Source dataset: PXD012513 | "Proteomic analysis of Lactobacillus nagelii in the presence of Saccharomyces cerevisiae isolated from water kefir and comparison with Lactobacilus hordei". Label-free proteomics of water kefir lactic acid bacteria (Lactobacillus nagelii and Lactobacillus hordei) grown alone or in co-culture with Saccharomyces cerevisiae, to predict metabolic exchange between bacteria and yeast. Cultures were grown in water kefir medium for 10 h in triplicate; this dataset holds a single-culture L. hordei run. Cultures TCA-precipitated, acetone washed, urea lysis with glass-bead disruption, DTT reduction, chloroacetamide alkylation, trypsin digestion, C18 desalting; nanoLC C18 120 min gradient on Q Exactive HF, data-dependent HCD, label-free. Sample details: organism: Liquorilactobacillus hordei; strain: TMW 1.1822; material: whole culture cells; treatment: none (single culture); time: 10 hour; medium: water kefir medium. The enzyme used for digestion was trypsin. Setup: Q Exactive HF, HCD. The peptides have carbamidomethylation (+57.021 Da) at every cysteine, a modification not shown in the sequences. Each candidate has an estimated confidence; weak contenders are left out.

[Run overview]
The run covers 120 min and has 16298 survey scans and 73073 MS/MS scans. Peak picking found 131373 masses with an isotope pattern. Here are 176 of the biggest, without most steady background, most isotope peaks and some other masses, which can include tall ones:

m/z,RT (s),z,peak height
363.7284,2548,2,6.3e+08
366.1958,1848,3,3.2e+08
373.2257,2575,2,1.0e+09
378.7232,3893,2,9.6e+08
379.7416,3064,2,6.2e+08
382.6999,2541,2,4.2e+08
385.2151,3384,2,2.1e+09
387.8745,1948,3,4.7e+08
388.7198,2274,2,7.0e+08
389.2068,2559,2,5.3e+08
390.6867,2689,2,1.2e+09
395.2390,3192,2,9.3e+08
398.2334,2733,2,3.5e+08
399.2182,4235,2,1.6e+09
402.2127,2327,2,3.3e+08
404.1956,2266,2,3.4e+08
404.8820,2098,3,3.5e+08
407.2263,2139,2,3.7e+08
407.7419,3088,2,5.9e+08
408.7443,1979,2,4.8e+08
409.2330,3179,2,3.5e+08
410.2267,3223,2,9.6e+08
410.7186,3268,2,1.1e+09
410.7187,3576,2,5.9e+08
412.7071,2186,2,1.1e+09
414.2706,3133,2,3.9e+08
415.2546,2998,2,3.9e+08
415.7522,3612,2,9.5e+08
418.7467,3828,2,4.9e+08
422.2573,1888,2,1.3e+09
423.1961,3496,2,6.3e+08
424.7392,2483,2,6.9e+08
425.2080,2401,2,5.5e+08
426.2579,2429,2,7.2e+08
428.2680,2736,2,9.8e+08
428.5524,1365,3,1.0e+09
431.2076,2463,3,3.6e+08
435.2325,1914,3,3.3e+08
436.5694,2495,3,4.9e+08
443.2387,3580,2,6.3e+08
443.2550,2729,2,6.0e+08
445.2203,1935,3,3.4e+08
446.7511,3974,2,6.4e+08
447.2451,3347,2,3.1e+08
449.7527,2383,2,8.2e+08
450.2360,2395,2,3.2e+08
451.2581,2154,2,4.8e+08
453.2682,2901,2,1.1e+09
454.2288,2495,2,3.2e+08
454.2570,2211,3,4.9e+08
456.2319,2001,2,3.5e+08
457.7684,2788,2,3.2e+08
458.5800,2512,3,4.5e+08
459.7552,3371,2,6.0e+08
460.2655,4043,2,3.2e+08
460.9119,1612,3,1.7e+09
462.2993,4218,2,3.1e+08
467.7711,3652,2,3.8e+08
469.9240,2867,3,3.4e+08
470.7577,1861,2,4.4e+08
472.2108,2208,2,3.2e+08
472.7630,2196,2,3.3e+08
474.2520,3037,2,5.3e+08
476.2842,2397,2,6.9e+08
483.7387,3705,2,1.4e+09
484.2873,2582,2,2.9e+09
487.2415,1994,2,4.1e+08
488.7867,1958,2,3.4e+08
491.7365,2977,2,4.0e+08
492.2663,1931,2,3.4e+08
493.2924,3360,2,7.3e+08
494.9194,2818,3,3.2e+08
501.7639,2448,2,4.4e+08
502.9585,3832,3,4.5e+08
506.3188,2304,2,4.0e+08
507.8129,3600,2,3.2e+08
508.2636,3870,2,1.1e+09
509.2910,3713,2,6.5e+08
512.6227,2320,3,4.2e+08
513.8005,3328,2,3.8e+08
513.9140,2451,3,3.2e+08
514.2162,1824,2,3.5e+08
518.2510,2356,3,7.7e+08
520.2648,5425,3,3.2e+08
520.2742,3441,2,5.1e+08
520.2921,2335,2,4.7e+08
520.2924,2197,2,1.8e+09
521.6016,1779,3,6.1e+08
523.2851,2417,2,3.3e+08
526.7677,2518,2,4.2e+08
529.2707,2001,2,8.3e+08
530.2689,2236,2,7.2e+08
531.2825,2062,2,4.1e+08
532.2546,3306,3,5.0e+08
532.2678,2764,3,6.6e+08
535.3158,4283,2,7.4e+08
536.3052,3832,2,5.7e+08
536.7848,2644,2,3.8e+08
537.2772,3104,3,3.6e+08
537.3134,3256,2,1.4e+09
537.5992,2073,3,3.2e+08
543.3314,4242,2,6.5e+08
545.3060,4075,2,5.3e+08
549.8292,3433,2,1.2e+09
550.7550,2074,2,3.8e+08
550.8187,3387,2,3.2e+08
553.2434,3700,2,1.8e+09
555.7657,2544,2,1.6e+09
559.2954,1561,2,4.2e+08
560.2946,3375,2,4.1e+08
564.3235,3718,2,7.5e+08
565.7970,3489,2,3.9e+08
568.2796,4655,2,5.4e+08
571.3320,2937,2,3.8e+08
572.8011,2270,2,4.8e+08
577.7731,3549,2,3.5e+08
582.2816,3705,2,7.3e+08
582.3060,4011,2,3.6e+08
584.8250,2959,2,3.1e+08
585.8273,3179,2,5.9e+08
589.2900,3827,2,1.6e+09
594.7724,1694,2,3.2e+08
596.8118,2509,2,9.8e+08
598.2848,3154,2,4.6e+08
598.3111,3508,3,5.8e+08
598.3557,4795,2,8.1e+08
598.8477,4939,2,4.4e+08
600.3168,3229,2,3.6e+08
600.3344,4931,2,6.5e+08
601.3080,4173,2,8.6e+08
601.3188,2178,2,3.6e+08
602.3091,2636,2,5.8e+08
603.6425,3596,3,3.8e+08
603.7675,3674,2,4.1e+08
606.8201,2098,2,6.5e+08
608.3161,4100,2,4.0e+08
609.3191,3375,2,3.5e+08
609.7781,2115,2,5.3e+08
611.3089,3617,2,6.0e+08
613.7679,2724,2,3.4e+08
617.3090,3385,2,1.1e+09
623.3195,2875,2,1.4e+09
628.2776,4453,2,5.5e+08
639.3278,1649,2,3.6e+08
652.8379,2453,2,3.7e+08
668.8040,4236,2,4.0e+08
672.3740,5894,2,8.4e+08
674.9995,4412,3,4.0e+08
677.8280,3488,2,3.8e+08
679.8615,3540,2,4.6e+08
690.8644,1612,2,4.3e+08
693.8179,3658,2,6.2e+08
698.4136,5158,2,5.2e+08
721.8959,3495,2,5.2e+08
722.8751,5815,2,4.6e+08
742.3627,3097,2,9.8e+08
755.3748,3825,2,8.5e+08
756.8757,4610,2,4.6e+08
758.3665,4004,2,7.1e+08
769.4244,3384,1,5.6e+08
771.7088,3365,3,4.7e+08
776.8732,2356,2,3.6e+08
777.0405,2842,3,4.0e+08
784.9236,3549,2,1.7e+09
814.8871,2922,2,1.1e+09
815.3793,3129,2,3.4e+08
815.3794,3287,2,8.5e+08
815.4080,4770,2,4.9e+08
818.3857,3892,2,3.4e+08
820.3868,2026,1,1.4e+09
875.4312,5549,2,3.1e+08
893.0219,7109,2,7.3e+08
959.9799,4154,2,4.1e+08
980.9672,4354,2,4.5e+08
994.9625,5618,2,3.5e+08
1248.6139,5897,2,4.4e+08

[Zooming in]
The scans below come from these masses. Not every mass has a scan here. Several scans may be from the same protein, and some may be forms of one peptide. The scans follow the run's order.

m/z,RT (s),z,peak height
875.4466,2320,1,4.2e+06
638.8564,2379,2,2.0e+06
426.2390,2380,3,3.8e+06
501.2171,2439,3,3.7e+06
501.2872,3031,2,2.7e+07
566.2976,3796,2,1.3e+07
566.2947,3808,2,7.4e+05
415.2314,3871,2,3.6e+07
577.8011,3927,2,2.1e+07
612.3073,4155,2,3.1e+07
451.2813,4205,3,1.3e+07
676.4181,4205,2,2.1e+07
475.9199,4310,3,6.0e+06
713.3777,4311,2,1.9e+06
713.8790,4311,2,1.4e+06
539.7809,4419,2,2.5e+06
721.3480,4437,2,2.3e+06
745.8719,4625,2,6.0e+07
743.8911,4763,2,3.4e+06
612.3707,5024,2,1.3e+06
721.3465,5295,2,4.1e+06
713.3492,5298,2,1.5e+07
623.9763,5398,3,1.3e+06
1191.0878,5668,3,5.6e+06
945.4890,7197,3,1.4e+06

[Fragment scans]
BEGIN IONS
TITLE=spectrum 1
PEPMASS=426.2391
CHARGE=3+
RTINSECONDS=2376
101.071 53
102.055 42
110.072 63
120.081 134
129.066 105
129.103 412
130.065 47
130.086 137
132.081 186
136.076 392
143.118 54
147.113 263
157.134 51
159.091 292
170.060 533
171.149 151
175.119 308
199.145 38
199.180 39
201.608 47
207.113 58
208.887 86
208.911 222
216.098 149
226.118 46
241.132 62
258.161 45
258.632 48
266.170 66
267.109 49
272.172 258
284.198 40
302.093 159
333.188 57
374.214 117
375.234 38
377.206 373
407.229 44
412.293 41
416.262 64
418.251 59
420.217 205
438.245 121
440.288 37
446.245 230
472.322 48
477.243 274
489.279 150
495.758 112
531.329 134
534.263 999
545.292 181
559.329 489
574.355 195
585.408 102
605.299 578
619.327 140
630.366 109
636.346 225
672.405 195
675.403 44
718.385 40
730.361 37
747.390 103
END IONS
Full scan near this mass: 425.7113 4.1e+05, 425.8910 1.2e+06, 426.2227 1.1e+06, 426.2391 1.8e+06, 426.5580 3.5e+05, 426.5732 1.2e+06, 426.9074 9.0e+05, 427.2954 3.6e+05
Match: M[Oxidation]KGIILAGGSGTR, secure
Protein: Glucose-1-phosphate thymidylyltransferase (BSQ49_04010, A0A3Q8C975, Liquorilactobacillus hordei)
Assignments: y(1)+ = 175.12, y(4)-H2O++ = 201.61, y(2)-H2O+ = 258.16, y(6)-H2O++ = 258.63, internal GII = 284.20, y(3)+ = 333.19, y(9)-H2O++ = 407.23, internal KGII = 412.29, a(4)+ = 418.25, y(4)+ = 420.22, b(4)+ = 446.25, y(5)+ = 477.24, a(5)+ = 531.33, y(6)+ = 534.26, b(5)+ = 559.33, y(7)+ = 605.30, b(6)+ = 672.41, y(8)+ = 718.39

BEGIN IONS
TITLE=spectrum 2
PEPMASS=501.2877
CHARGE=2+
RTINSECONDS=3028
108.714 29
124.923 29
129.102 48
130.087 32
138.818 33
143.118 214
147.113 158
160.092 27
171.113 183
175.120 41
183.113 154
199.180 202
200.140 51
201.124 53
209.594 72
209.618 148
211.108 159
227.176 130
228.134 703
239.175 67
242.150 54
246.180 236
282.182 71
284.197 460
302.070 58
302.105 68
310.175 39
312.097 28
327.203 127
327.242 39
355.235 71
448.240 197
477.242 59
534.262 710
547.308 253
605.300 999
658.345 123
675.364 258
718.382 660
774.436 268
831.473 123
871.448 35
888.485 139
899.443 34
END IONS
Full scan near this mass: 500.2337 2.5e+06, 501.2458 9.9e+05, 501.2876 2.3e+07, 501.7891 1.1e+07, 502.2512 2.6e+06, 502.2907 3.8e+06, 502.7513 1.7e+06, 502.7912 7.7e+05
Compared with scan 1, the neutral mass is about 275.13 Da lighter. The peaks in common include scan 1's y(1)+, y(5)+, y(6)+, y(7)+ and y(8)+. Moved by the same mass: scan 1's b(4)+ to 171.11 (b(2)+ here), b(5)+ to 284.20 (b(3)+ here).
Match: GIILAGGSGTR, probable
Protein: Glucose-1-phosphate thymidylyltransferase (BSQ49_04010, A0A3Q8C975, Liquorilactobacillus hordei)
Assignments: a(2)+ = 143.12, b(2)+ = 171.11, y(1)+ = 175.12, internal II-CO = 199.18, internal II = 227.18, internal LAG = 242.15, b(3)+ = 284.20, internal ILAG = 355.24, y(5)+ = 477.24, y(6)+ = 534.26, y(7)+ = 605.30, y(8)+ = 718.38, y(9)+ = 831.47

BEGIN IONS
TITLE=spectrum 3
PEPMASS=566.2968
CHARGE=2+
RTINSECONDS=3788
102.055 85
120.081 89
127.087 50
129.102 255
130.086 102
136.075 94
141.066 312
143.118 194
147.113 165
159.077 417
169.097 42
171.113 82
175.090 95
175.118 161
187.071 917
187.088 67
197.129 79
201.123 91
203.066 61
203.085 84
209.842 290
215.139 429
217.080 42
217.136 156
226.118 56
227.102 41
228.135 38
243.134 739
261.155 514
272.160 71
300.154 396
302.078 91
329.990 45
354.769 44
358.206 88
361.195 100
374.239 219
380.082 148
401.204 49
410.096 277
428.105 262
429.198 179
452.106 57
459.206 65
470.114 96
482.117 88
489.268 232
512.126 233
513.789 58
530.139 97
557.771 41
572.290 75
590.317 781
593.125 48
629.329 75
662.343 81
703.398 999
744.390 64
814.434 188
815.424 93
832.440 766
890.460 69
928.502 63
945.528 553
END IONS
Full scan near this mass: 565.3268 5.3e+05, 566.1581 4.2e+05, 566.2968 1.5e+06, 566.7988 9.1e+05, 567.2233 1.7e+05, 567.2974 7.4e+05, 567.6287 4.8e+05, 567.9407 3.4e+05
Match: GELEITDINK, favoured / GELEITDLNK, outside chance
Protein: Glucose-1-phosphate thymidylyltransferase (BSQ49_04010, A0A3Q8C975, Liquorilactobacillus hordei)
Assignments (first sequence): imm(E) = 102.06, y(1)-H2O+ = 129.10, y(1)-NH3+ = 130.09, y(1)+ = 147.11, a(2)+ = 159.08, b(2)+ = 187.07, internal IT-H2O = 197.13, internal IT = 215.14, internal TD = 217.08, internal IN = 228.14, internal EL = 243.13, y(2)+ = 261.16, a(3)+ = 272.16, b(3)+ = 300.15, y(3)+ = 374.24, a(4)+ = 401.20, b(4)+ = 429.20, internal EITD = 459.21, y(4)+ = 489.27, y(5)+ = 590.32, y(6)+ = 703.40, y(7)-H2O+ = 814.43, y(7)+ = 832.44, y(8)-NH3+ = 928.50, y(8)+ = 945.53

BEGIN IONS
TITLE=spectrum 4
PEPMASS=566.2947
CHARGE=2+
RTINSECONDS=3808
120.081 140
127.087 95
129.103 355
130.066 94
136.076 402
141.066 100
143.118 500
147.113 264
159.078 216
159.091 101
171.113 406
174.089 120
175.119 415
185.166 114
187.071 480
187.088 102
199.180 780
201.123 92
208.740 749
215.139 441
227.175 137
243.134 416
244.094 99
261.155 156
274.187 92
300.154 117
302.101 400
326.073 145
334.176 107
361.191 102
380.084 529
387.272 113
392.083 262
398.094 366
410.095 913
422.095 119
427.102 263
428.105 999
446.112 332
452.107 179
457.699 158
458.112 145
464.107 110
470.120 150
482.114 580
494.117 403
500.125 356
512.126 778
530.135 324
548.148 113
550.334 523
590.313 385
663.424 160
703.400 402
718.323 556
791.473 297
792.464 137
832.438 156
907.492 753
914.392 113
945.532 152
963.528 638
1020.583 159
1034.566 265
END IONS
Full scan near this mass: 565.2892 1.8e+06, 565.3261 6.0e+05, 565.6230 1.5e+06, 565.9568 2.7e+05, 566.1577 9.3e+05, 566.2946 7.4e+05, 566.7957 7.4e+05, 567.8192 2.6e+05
Match: GELEITDINK, favoured / GELEITDLNK, outside chance
Protein: Glucose-1-phosphate thymidylyltransferase (BSQ49_04010, A0A3Q8C975, Liquorilactobacillus hordei)
Assignments (first sequence): y(1)-H2O+ = 129.10, y(1)+ = 147.11, a(2)+ = 159.08, b(2)+ = 187.07, y(2)+ = 261.16, b(3)+ = 300.15, y(5)+ = 590.31, y(6)+ = 703.40, y(7)+ = 832.44, y(8)+ = 945.53

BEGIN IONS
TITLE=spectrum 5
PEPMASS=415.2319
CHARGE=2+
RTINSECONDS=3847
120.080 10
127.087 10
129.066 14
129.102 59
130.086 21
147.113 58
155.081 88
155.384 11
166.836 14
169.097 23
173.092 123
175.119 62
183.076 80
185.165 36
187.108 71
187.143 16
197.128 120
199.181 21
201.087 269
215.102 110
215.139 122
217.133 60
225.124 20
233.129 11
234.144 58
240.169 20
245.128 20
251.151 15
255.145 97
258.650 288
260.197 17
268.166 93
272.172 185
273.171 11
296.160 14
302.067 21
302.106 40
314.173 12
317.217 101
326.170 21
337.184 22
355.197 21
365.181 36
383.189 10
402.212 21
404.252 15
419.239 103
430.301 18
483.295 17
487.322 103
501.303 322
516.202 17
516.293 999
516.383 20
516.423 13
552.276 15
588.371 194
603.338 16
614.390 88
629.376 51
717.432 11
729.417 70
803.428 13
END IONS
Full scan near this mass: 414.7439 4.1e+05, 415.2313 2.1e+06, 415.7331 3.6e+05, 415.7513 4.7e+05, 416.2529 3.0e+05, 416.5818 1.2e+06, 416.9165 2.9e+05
Match: EAIPFPR, secure
Protein: Asparagine--tRNA ligase (asnS, A0A3Q8CXE5, Liquorilactobacillus hordei)
Assignments: imm(F) = 120.08, a(2)+ = 173.09, y(1)+ = 175.12, b(2)-H2O+ = 183.08, b(2)+ = 201.09, internal PF-CO = 217.13, internal PF = 245.13, y(2)-NH3+ = 255.15, y(4)++ = 258.65, y(2)+ = 272.17, b(3)-H2O+ = 296.16, b(3)+ = 314.17, y(3)-NH3+ = 402.21, y(3)+ = 419.24, y(4)+ = 516.29, y(5)+ = 629.38

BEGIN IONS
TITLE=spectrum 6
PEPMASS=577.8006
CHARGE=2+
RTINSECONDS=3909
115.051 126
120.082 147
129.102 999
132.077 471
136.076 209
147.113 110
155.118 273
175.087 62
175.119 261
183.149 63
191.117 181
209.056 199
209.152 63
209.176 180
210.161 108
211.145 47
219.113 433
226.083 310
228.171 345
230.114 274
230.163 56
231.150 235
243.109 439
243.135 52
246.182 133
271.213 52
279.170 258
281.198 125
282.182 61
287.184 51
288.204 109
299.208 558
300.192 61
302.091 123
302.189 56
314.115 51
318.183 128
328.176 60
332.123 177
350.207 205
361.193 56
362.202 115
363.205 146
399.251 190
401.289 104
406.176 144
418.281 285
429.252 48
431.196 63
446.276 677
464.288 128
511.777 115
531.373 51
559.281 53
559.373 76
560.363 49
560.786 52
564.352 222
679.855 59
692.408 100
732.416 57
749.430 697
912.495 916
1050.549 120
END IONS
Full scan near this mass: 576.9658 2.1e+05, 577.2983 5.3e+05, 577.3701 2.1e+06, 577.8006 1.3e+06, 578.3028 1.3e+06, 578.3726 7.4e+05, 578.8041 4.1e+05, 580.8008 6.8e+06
Match: NQYGQYLLR, secure
Protein: Glucose-1-phosphate thymidylyltransferase (BSQ49_04010, A0A3Q8C975, Liquorilactobacillus hordei)
Assignments: imm(Y) = 136.08, y(1)+ = 175.12, b(2)-NH3+ = 226.08, b(2)+ = 243.11, y(2)+ = 288.20, y(3)+ = 401.29, b(3)+ = 406.18, y(4)+ = 564.35, y(5)+ = 692.41, y(6)+ = 749.43, y(7)+ = 912.50

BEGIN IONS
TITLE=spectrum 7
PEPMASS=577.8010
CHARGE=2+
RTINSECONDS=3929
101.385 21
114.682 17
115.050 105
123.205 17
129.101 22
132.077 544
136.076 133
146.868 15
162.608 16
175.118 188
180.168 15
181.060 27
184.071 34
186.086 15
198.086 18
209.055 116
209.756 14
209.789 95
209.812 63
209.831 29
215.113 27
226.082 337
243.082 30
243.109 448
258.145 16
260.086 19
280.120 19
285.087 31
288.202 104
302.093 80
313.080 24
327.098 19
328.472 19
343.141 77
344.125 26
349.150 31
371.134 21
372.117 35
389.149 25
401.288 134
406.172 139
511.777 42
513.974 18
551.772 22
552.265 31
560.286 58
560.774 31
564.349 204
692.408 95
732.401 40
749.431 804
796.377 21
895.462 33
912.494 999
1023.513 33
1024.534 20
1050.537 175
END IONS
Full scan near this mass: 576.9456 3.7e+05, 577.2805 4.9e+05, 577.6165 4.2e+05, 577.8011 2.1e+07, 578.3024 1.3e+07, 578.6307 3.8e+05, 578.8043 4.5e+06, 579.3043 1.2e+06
The same precursor as scan 6 and at about the same time. Recurring here: scan 6's b(3)+, y(1)+, y(2)+, y(3)+, y(4)+, y(5)+, y(6)+ and y(7)+.
Match: NQYGQYLLR, secure
Protein: Glucose-1-phosphate thymidylyltransferase (BSQ49_04010, A0A3Q8C975, Liquorilactobacillus hordei)
Assignments: imm(Y) = 136.08, y(1)+ = 175.12, internal GQ = 186.09, a(2)+ = 215.11, b(2)-NH3+ = 226.08, b(2)+ = 243.11, y(2)+ = 288.20, internal QYG = 349.15, b(3)-NH3+ = 389.15, y(3)+ = 401.29, b(3)+ = 406.17, y(4)+ = 564.35, y(5)+ = 692.41, y(6)-NH3+ = 732.40, y(6)+ = 749.43, y(7)-NH3+ = 895.46, y(7)+ = 912.49

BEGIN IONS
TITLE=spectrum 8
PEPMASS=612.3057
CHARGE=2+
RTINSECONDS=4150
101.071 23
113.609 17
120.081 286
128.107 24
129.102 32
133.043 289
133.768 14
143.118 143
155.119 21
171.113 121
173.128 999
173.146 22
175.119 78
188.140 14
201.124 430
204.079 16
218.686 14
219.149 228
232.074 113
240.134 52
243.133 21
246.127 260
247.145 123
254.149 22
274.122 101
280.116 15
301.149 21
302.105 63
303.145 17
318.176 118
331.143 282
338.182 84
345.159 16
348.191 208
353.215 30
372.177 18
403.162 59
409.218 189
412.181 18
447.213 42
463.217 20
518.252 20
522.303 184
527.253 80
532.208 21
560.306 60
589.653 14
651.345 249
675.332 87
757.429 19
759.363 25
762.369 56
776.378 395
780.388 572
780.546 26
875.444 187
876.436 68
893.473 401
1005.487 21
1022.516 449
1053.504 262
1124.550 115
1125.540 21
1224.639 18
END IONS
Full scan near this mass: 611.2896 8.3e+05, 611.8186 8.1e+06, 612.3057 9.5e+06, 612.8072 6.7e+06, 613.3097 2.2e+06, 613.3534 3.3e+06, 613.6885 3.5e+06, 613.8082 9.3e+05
Match: VACLEEIAYR, secure
Protein: Glucose-1-phosphate thymidylyltransferase (BSQ49_04010, A0A3Q8C975, Liquorilactobacillus hordei)
Assignments: imm(C(cam)) = 133.04, a(2)+ = 143.12, b(2)+ = 171.11, y(1)+ = 175.12, a(3)+ = 303.15, b(3)+ = 331.14, y(2)+ = 338.18, internal ACL = 345.16, internal LEE = 372.18, internal CLE = 403.16, y(3)+ = 409.22, y(8)-H2O++ = 518.25, y(4)+ = 522.30, y(8)++ = 527.25, internal CLEE = 532.21, y(5)+ = 651.35, y(6)+ = 780.39, y(7)+ = 893.47, y(8)+ = 1053.50
Apparently also in the isolation window: TVFVTDLENGK, charge 2, m/z 611.82; its peaks: b(2)+ = 201.12, y(3)+ = 318.18, b(3)+ = 348.19, y(5)+ = 560.31, y(6)+ = 675.33, y(7)+ = 776.38, y(8)+ = 875.44, y(9)+ = 1022.52

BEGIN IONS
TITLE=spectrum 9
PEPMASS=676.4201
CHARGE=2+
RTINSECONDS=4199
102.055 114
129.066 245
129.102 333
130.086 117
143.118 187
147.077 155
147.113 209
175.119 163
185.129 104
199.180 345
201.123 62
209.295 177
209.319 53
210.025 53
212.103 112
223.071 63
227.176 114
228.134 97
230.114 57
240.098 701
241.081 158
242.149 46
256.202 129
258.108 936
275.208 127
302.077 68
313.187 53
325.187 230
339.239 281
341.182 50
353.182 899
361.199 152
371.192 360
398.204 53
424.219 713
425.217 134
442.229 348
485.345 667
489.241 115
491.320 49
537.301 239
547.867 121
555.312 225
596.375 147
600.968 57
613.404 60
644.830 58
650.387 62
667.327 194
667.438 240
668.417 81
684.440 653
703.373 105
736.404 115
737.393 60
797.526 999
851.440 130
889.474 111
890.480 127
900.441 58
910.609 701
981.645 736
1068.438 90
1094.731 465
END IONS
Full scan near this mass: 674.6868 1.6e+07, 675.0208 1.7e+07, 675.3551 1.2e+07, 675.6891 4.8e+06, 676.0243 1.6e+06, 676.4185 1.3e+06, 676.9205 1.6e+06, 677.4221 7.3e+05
Match: EQLAILAQPLKK, secure
Protein: Glucose-1-phosphate thymidylyltransferase (BSQ49_04010, A0A3Q8C975, Liquorilactobacillus hordei)
Assignments: a(1)+ = 102.06, y(1)-H2O+ = 129.10, y(1)-NH3+ = 130.09, y(1)+ = 147.11, internal LA = 185.13, internal IL-CO = 199.18, internal IL = 227.18, a(2)+ = 230.11, b(2)-H2O+ = 240.10, b(2)-NH3+ = 241.08, internal QL = 242.15, b(2)+ = 258.11, y(2)+ = 275.21, internal QLA = 313.19, internal PLK = 339.24, b(3)-H2O+ = 353.18, b(3)+ = 371.19, b(4)-H2O+ = 424.22, b(4)+ = 442.23, y(4)+ = 485.35, b(5)-H2O+ = 537.30, y(10)++ = 547.87, b(5)+ = 555.31, y(5)-NH3+ = 596.38, y(5)+ = 613.40, b(6)-H2O+ = 650.39, y(6)+ = 684.44, y(7)+ = 797.53, y(8)+ = 910.61, y(9)+ = 981.65, y(10)+ = 1094.73

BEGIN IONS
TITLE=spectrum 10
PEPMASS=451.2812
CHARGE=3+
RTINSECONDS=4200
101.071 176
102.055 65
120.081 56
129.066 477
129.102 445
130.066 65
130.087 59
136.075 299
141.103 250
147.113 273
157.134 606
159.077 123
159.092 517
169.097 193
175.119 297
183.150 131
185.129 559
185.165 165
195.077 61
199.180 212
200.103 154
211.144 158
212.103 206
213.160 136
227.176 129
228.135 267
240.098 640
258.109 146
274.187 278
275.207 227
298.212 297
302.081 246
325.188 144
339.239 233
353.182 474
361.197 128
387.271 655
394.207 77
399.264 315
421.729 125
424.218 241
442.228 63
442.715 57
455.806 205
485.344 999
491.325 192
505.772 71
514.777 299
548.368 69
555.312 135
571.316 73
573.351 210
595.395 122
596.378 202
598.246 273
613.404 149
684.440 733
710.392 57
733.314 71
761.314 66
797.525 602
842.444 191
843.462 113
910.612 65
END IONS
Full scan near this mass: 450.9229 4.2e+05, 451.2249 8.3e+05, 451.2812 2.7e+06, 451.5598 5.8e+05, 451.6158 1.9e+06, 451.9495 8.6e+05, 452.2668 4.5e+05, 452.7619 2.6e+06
The same neutral mass as scan 9, at another charge and at about the same time. The peaks in common include scan 9's b(5)+, y(1)+, y(2)+, y(4)+, y(5)+, y(6)+, y(7)+ and y(8)+.
Match: EQLAILAQPLKK, secure
Protein: Glucose-1-phosphate thymidylyltransferase (BSQ49_04010, A0A3Q8C975, Liquorilactobacillus hordei)
Assignments: imm(Q) = 101.07, a(1)+ = 102.06, y(1)-H2O+ = 129.10, y(1)-NH3+ = 130.09, y(1)+ = 147.11, b(2)-H2O+ = 240.10, b(2)+ = 258.11, y(2)+ = 275.21, internal LAI = 298.21, internal PLK = 339.24, b(3)-H2O+ = 353.18, y(7)++ = 399.26, b(4)-H2O+ = 424.22, b(4)+ = 442.23, y(8)++ = 455.81, y(4)+ = 485.34, y(9)++ = 491.33, b(5)+ = 555.31, y(5)-NH3+ = 596.38, y(5)+ = 613.40, y(6)+ = 684.44, y(7)+ = 797.53, y(8)+ = 910.61

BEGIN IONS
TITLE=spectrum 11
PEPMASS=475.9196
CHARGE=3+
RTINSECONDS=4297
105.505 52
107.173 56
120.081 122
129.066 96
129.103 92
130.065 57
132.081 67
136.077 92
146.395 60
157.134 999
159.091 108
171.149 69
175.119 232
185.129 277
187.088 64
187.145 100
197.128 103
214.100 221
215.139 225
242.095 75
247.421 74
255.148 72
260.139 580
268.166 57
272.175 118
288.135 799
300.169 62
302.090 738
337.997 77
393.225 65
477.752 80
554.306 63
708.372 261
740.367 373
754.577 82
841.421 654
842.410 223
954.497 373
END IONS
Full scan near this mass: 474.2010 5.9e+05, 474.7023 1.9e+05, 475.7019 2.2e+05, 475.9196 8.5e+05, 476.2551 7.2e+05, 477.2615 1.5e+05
Match: AITWITGEEHIR, secure
Protein: Asparagine--tRNA ligase (asnS, A0A3Q8CXE5, Liquorilactobacillus hordei)
Assignments: a(2)+ = 157.13, imm(W) = 159.09, y(1)+ = 175.12, b(2)+ = 185.13, internal IT-CO = 187.15, internal IT-H2O = 197.13, internal IT = 215.14, internal TW-CO = 260.14, b(3)-H2O+ = 268.17, internal WI-CO = 272.18, internal TW = 288.14, internal WI = 300.17, y(8)++ = 477.75, y(4)+ = 554.31, y(6)+ = 740.37, y(7)+ = 841.42, y(8)+ = 954.50

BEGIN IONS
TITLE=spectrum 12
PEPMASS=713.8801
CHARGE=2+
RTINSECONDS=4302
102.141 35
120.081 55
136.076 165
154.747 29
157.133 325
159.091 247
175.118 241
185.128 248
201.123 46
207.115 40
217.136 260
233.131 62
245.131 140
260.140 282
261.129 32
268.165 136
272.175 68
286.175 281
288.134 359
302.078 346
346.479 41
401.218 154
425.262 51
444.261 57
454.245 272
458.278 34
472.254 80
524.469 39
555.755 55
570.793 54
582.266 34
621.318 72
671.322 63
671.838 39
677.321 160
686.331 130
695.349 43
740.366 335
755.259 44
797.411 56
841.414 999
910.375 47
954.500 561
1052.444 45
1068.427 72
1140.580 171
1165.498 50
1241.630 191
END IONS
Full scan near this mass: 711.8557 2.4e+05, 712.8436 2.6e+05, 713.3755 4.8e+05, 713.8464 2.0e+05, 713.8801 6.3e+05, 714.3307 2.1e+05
Match: AITWITGEEHIR selected as M+1, secure
Protein: Asparagine--tRNA ligase (asnS, A0A3Q8CXE5, Liquorilactobacillus hordei)
Assignments: a(2)+ = 157.13, imm(W) = 159.09, y(1)+ = 175.12, b(2)+ = 185.13, internal TW-CO = 260.14, b(3)-H2O+ = 268.17, b(3)+ = 286.18, internal TW = 288.13, internal ITW = 401.22, y(3)+ = 425.26, a(4)+ = 444.26, b(4)-H2O+ = 454.25, b(4)+ = 472.25, y(9)++ = 570.79, y(10)++ = 621.32, y(6)+ = 740.37, y(7)+ = 841.41, y(8)+ = 954.50, y(9)+ = 1140.58, y(10)+ = 1241.63

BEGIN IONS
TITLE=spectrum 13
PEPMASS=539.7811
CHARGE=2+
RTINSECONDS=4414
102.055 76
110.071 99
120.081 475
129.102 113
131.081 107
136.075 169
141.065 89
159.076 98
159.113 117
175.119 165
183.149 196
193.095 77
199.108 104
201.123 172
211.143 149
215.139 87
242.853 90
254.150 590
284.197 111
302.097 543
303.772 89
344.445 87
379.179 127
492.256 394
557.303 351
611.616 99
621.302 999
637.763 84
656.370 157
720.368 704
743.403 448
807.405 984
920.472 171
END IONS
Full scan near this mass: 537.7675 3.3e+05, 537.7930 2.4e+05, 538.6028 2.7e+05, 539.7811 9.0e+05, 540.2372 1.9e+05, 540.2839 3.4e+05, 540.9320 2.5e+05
Match: GTLSVELM[Oxidation]GR, secure
Protein: Glucose-1-phosphate thymidylyltransferase (BSQ49_04010, A0A3Q8C975, Liquorilactobacillus hordei)
Assignments: imm(E) = 102.06, a(2)+ = 131.08, b(2)-H2O+ = 141.07, b(2)+ = 159.08, y(1)+ = 175.12, internal LS = 201.12, internal TL = 215.14, b(3)-H2O+ = 254.15, y(3)+ = 379.18, y(4)+ = 492.26, y(5)-CH4SO+ = 557.30, y(5)+ = 621.30, y(6)-CH4SO+ = 656.37, y(6)+ = 720.37, y(7)-CH4SO+ = 743.40, y(7)+ = 807.41, y(8)+ = 920.47

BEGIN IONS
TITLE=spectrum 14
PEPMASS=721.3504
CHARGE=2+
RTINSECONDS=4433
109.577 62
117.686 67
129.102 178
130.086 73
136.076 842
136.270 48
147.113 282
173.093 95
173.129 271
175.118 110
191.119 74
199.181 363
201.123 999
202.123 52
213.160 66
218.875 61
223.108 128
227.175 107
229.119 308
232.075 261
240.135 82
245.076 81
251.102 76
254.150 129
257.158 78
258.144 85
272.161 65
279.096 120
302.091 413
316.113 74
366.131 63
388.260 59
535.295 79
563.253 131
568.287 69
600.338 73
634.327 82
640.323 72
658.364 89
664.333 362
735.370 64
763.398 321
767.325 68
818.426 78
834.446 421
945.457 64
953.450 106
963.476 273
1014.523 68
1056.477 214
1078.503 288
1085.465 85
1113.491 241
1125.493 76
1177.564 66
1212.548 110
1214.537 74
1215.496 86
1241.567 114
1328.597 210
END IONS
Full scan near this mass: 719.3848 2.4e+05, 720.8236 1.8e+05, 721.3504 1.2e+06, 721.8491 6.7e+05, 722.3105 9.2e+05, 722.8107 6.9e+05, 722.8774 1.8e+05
Match: ISYDEAVEM[Oxidation]LQK, secure
Protein: Asparagine--tRNA ligase (asnS, A0A3Q8CXE5, Liquorilactobacillus hordei)
Assignments: y(1)-H2O+ = 129.10, y(1)-NH3+ = 130.09, imm(Y) = 136.08, y(1)+ = 147.11, a(2)+ = 173.13, b(2)+ = 201.12, internal SY-CO = 223.11, internal VE = 229.12, internal DE = 245.08, internal SY = 251.10, y(2)-H2O+ = 257.16, y(2)-NH3+ = 258.14, internal YD = 279.10, internal DEA = 316.11, internal SYD = 366.13, y(3)+ = 388.26, y(4)+ = 535.30, y(5)-CH4SO+ = 600.34, y(5)+ = 664.33, y(6)+ = 763.40, y(7)+ = 834.45, y(8)-H2O+ = 945.46, y(8)+ = 963.48, y(9)+ = 1078.50, y(10)+ = 1241.57, y(11)+ = 1328.60

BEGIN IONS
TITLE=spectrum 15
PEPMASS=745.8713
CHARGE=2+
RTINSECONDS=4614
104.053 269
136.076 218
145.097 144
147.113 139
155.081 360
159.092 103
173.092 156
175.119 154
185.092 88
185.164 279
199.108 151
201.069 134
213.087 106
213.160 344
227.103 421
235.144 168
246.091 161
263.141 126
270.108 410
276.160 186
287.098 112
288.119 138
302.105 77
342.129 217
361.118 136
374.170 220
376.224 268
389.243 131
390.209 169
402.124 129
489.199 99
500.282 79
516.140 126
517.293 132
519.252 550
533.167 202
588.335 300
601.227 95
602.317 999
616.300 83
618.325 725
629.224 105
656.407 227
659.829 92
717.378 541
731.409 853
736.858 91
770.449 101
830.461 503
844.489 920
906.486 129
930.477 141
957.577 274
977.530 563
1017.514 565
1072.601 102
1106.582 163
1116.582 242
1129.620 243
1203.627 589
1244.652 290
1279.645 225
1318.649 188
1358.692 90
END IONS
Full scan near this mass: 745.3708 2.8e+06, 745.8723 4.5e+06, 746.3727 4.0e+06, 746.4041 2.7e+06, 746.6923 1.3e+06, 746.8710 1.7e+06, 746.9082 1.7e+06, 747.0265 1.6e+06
Match: ATDPEFLEAQIEK, secure
Protein: Asparagine--tRNA ligase (asnS, A0A3Q8CXE5, Liquorilactobacillus hordei)
Assignments: a(2)+ = 145.10, y(1)+ = 147.11, b(2)-H2O+ = 155.08, b(2)+ = 173.09, b(3)-H2O+ = 270.11, b(3)+ = 288.12, internal DPE = 342.13, internal PEF = 374.17, y(3)+ = 389.24, internal DPEF = 489.20, y(4)+ = 517.29, y(5)+ = 588.34, y(10)++ = 602.32, internal PEFLE = 616.30, y(11)++ = 659.83, y(6)+ = 717.38, y(7)+ = 830.46, y(8)+ = 977.53, y(9)+ = 1106.58, y(10)+ = 1203.63, y(11)+ = 1318.65
Apparently also in the isolation window: IVYVSCNPATLVR, charge 2, m/z 746.41; its peaks: y(1)+ = 175.12, b(2)+ = 213.16, b(3)+ = 376.22, y(6)+ = 656.41, y(7)+ = 770.45, y(8)+ = 930.48, y(9)+ = 1017.51, y(10)+ = 1116.58, y(11)+ = 1279.65

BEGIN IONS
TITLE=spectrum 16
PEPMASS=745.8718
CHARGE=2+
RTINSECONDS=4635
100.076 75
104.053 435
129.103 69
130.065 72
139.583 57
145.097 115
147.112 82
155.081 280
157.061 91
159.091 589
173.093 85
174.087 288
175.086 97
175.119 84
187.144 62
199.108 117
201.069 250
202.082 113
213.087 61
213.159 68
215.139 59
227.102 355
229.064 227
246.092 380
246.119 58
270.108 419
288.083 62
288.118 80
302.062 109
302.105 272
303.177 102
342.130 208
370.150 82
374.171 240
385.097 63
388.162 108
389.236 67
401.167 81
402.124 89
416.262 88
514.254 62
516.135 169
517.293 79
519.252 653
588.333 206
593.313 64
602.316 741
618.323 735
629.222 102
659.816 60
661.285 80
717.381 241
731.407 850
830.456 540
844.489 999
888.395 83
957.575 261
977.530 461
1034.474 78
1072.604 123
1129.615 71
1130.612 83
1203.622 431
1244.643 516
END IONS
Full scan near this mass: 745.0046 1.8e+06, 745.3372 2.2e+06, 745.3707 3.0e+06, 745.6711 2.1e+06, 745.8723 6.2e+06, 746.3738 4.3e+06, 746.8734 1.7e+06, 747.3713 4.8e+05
The same precursor as scan 15 and at about the same time. Shared peaks include scan 15's y(3)+, y(4)+, y(5)+, y(6)+, y(7)+, y(8)+, y(10)+ and y(10)++.
Match: ATDPEFLEAQIEK, secure
Protein: Asparagine--tRNA ligase (asnS, A0A3Q8CXE5, Liquorilactobacillus hordei)
Assignments: y(1)-H2O+ = 129.10, a(2)+ = 145.10, y(1)+ = 147.11, b(2)-H2O+ = 155.08, b(2)+ = 173.09, b(3)-H2O+ = 270.11, b(3)+ = 288.12, internal DPE = 342.13, internal PEF = 374.17, y(3)+ = 389.24, y(4)+ = 517.29, y(5)+ = 588.33, y(10)-H2O++ = 593.31, y(10)++ = 602.32, b(6)+ = 661.29, y(6)+ = 717.38, y(7)+ = 830.46, y(8)+ = 977.53, y(10)+ = 1203.62

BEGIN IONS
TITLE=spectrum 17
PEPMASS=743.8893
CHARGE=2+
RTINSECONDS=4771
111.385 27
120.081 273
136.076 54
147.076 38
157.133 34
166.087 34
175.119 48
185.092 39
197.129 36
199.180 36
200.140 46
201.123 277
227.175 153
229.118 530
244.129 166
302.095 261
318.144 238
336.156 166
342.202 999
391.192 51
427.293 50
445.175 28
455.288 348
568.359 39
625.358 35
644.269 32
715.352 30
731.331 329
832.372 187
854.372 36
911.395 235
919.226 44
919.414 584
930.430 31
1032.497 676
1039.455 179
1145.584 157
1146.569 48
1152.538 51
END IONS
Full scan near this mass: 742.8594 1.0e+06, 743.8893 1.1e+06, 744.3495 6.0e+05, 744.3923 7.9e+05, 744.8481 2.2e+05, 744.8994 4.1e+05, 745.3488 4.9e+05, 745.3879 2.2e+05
Match: DILIISTPQDESR, secure
Protein: Glucose-1-phosphate thymidylyltransferase (BSQ49_04010, A0A3Q8C975, Liquorilactobacillus hordei)
Assignments: y(1)+ = 175.12, internal IL-CO = 199.18, a(2)+ = 201.12, internal IL = 227.18, b(2)+ = 229.12, b(3)+ = 342.20, y(3)+ = 391.19, a(4)+ = 427.29, b(4)+ = 455.29, y(6)+ = 731.33, y(7)+ = 832.37, y(8)+ = 919.41, y(9)+ = 1032.50, y(10)+ = 1145.58
Apparently also in the isolation window: STFIQGSWNYER, charge 2, m/z 744.35; its peaks: b(3)+ = 336.16, y(7)+ = 911.40, y(8)+ = 1039.46, y(9)+ = 1152.54

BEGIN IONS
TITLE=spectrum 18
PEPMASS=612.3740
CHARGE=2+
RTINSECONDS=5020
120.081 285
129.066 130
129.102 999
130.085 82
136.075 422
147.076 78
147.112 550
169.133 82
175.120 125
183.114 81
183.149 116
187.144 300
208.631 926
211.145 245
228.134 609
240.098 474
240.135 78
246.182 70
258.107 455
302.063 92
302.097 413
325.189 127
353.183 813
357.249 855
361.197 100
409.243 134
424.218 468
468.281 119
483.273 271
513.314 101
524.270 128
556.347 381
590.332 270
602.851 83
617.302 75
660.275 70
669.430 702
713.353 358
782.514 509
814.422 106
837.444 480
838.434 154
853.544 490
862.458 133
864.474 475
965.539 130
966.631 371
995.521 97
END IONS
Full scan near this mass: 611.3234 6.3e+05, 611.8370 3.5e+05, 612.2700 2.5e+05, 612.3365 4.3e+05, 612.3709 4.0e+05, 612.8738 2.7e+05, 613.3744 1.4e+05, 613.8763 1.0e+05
Against scan 10, this peptide measures about 128.09 Da lighter. Shared peaks include that scan's b(2)+ and y(1)+. Moved by the same mass: that scan's y(4)+ to 357.25 (y(3)+ here), y(6)+ to 556.35 (y(5)+ here), y(7)+ to 669.43 (y(6)+ here), y(8)+ to 782.51 (y(7)+ here).
Match: EQLAILAQPLK, secure
Protein: Glucose-1-phosphate thymidylyltransferase (BSQ49_04010, A0A3Q8C975, Liquorilactobacillus hordei)
Assignments: y(1)-H2O+ = 129.10, y(1)-NH3+ = 130.09, y(1)+ = 147.11, internal PL-CO = 183.15, internal PL = 211.15, b(2)-H2O+ = 240.10, b(2)+ = 258.11, b(3)-H2O+ = 353.18, y(3)+ = 357.25, b(4)-H2O+ = 424.22, y(4)-NH3+ = 468.28, y(5)+ = 556.35, y(6)+ = 669.43, y(7)+ = 782.51, y(8)+ = 853.54, y(9)+ = 966.63

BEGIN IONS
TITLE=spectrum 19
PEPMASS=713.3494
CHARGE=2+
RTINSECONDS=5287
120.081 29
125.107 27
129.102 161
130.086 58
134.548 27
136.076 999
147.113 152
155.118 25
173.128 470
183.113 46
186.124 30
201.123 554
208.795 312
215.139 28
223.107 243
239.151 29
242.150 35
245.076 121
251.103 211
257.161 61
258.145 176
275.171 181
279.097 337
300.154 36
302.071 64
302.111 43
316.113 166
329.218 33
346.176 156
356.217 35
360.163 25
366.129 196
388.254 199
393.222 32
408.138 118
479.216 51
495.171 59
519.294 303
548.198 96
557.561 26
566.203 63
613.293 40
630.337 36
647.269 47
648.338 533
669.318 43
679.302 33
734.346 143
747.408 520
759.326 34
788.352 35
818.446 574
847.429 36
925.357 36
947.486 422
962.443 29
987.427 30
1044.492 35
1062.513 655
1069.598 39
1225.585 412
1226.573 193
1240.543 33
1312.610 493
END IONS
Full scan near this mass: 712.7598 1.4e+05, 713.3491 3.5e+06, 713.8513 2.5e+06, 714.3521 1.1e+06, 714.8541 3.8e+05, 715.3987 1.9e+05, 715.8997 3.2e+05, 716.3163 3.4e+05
Against scan 14, this peptide measures about 16.00 Da lighter. Recurring here: that scan's b(2)+, y(1)+ and y(3)+. Moved by the same mass: that scan's y(4)+ to 519.29, y(5)+ to 648.34, y(6)+ to 747.41, y(7)+ to 818.45, y(8)+ to 947.49.
Match: ISYDEAVEMLQK, secure
Protein: Asparagine--tRNA ligase (asnS, A0A3Q8CXE5, Liquorilactobacillus hordei)
Assignments: y(1)-H2O+ = 129.10, y(1)-NH3+ = 130.09, imm(Y) = 136.08, y(1)+ = 147.11, a(2)+ = 173.13, b(2)-H2O+ = 183.11, b(2)+ = 201.12, internal SY-CO = 223.11, internal LQ = 242.15, internal DE = 245.08, internal SY = 251.10, y(2)-H2O+ = 257.16, y(2)-NH3+ = 258.15, y(2)+ = 275.17, internal YD = 279.10, internal EAV = 300.15, internal DEA = 316.11, b(3)-H2O+ = 346.18, internal SYD = 366.13, y(3)+ = 388.25, internal YDE = 408.14, b(4)+ = 479.22, internal SYDE = 495.17, y(4)+ = 519.29, y(10)++ = 613.29, y(5)-H2O+ = 630.34, y(5)+ = 648.34, b(6)+ = 679.30, y(6)+ = 747.41, y(7)+ = 818.45, y(8)+ = 947.49, y(9)-H2O+ = 1044.49, y(9)+ = 1062.51, y(10)+ = 1225.59, y(11)+ = 1312.61

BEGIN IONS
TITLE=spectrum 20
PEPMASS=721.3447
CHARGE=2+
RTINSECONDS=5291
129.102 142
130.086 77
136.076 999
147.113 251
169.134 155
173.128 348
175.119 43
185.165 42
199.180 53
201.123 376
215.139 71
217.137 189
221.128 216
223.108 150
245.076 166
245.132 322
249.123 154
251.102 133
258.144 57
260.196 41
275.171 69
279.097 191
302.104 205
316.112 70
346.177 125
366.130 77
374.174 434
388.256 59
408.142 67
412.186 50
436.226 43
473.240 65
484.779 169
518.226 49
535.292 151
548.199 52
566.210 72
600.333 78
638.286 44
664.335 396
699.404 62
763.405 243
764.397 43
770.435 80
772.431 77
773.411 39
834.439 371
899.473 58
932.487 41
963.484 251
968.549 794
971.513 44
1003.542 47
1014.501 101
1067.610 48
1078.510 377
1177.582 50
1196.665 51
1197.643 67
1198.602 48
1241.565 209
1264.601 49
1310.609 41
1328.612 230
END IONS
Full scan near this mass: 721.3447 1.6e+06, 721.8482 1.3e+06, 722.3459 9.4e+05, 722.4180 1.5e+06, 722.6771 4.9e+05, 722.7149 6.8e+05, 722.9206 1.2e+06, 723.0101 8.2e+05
The same precursor as scan 14, but 14 min later. The peaks in common include that scan's y(4)+, y(5)+, y(6)+, y(7)+, y(8)+, y(9)+, y(10)+ and y(11)+.
Match: ISYDEAVEM[Oxidation]LQK, secure
Protein: Asparagine--tRNA ligase (asnS, A0A3Q8CXE5, Liquorilactobacillus hordei)
Assignments: y(1)-H2O+ = 129.10, y(1)-NH3+ = 130.09, imm(Y) = 136.08, y(1)+ = 147.11, a(2)+ = 173.13, b(2)+ = 201.12, internal SY-CO = 223.11, internal DE = 245.08, internal SY = 251.10, y(2)-NH3+ = 258.14, y(2)+ = 275.17, internal YD = 279.10, internal DEA = 316.11, b(3)-H2O+ = 346.18, internal SYD = 366.13, y(3)+ = 388.26, internal YDE = 408.14, y(8)-H2O++ = 473.24, internal EM[Oxidation]LQ = 518.23, y(4)+ = 535.29, y(5)-CH4SO+ = 600.33, y(5)+ = 664.34, y(6)-CH4SO+ = 699.40, y(6)+ = 763.41, y(7)+ = 834.44, y(8)+ = 963.48, y(9)+ = 1078.51, y(10)-CH4SO+ = 1177.58, y(10)+ = 1241.57, y(11)-CH4SO+ = 1264.60, y(11)+ = 1328.61
Apparently also in the isolation window: IMEVPVGEQLIGR, charge 2, m/z 720.90; its peaks: y(1)+ = 175.12, b(2)+ = 245.13, b(3)+ = 374.17, y(7)+ = 772.43, y(9)+ = 968.55, y(11)+ = 1196.67

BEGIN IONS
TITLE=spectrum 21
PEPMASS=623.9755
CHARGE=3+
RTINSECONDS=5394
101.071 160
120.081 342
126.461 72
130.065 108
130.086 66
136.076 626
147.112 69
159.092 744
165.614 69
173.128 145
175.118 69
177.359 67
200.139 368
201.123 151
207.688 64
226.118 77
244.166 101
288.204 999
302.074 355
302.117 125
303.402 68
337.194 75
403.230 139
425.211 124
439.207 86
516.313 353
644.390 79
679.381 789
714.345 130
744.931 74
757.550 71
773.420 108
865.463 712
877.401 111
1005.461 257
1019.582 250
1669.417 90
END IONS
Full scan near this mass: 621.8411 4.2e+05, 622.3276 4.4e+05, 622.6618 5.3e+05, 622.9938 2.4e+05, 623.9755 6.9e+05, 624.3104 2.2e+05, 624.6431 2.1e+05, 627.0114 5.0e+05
Match: AGLNKDDYQWYLDLR, secure
Protein: Asparagine--tRNA ligase (asnS, A0A3Q8CXE5, Liquorilactobacillus hordei)
Assignments: a(2)+ = 101.07, imm(Y) = 136.08, imm(W) = 159.09, y(1)+ = 175.12, y(2)+ = 288.20, y(3)+ = 403.23, b(8)++ = 439.21, y(4)+ = 516.31, y(5)+ = 679.38, b(7)+ = 714.35, y(6)+ = 865.46, b(8)+ = 877.40, b(9)+ = 1005.46

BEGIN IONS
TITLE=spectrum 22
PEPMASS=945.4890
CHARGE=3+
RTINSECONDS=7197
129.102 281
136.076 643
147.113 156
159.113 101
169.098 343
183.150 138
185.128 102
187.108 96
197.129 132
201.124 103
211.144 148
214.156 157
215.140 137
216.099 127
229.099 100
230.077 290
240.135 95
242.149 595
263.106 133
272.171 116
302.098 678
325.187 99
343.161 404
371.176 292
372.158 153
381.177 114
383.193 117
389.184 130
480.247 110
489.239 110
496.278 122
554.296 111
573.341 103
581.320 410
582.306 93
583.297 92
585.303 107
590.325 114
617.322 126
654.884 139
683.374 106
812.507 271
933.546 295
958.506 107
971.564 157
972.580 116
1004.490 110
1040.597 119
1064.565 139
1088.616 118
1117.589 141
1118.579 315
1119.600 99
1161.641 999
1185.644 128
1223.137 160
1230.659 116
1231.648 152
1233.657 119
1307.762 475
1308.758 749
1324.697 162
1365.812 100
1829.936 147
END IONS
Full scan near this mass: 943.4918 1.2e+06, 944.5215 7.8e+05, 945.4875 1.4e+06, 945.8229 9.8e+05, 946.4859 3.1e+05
Match: QLM[Oxidation]PIYDKPMIYYPMSTLMLAGIK selected as M+1, probable
Protein: Glucose-1-phosphate thymidylyltransferase (BSQ49_04010, A0A3Q8C975, Liquorilactobacillus hordei)
Assignments: y(1)-H2O+ = 129.10, imm(Y) = 136.08, y(1)+ = 147.11, y(3)++ = 159.11, a(2)+ = 214.16, b(2)+ = 242.15, b(3)-CH4SO+ = 325.19, b(3)-H2O+ = 371.18, b(3)-NH3+ = 372.16, b(3)+ = 389.18, y(11)++ = 581.32, y(9)+ = 933.55, y(10)+ = 1064.57, y(11)+ = 1161.64, y(21)++ = 1223.14, y(12)+ = 1324.70

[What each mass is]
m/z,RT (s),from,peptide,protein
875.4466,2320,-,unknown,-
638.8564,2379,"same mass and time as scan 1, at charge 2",M[Oxidation]KGIILAGGSGTR,Glucose-1-phosphate thymidylyltransferase (A0A3Q8C975)
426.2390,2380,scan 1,M[Oxidation]KGIILAGGSGTR,Glucose-1-phosphate thymidylyltransferase (A0A3Q8C975)
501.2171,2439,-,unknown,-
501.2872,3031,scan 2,GIILAGGSGTR,Glucose-1-phosphate thymidylyltransferase (A0A3Q8C975)
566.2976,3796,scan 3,GELEITDINK (I or L uncertain),Glucose-1-phosphate thymidylyltransferase (A0A3Q8C975)
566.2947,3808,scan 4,GELEITDINK (I or L uncertain),Glucose-1-phosphate thymidylyltransferase (A0A3Q8C975)
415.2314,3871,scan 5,EAIPFPR,asnS
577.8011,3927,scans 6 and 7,NQYGQYLLR,Glucose-1-phosphate thymidylyltransferase (A0A3Q8C975)
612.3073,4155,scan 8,VACLEEIAYR,Glucose-1-phosphate thymidylyltransferase (A0A3Q8C975)
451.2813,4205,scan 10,EQLAILAQPLKK,Glucose-1-phosphate thymidylyltransferase (A0A3Q8C975)
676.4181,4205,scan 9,EQLAILAQPLKK,Glucose-1-phosphate thymidylyltransferase (A0A3Q8C975)
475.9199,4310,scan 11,AITWITGEEHIR,asnS
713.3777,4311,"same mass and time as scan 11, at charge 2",AITWITGEEHIR,asnS
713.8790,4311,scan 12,AITWITGEEHIR selected as M+1,asnS
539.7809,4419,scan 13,GTLSVELM[Oxidation]GR,Glucose-1-phosphate thymidylyltransferase (A0A3Q8C975)
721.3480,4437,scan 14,ISYDEAVEM[Oxidation]LQK,asnS
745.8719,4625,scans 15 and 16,ATDPEFLEAQIEK,asnS
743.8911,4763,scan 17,DILIISTPQDESR,Glucose-1-phosphate thymidylyltransferase (A0A3Q8C975)
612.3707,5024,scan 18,EQLAILAQPLK,Glucose-1-phosphate thymidylyltransferase (A0A3Q8C975)
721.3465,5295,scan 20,ISYDEAVEM[Oxidation]LQK,asnS
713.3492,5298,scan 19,ISYDEAVEMLQK,asnS
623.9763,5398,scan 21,AGLNKDDYQWYLDLR,asnS
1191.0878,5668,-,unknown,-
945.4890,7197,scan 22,QLM[Oxidation]PIYDKPMIYYPMSTLMLAGIK selected as M+1,Glucose-1-phosphate thymidylyltransferase (A0A3Q8C975)

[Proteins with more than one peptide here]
- Scans 1, 2, 3, 4, 6, 7, 8, 9, 10, 13, 17, 18 and 22: 10 peptides of Glucose-1-phosphate thymidylyltransferase (BSQ49_04010, A0A3Q8C975, Liquorilactobacillus hordei). These scans cover residues 1-13, 24-60, 193-202, 208-217, 248-257 and 264-284 of its 289 residues.
- Scans 5, 11, 12, 14, 15, 16, 19, 20 and 21: 5 peptides of Asparagine--tRNA ligase (asnS, A0A3Q8CXE5, Liquorilactobacillus hordei). These scans cover residues 279-290, 364-391 and 408-426 of its 433 residues.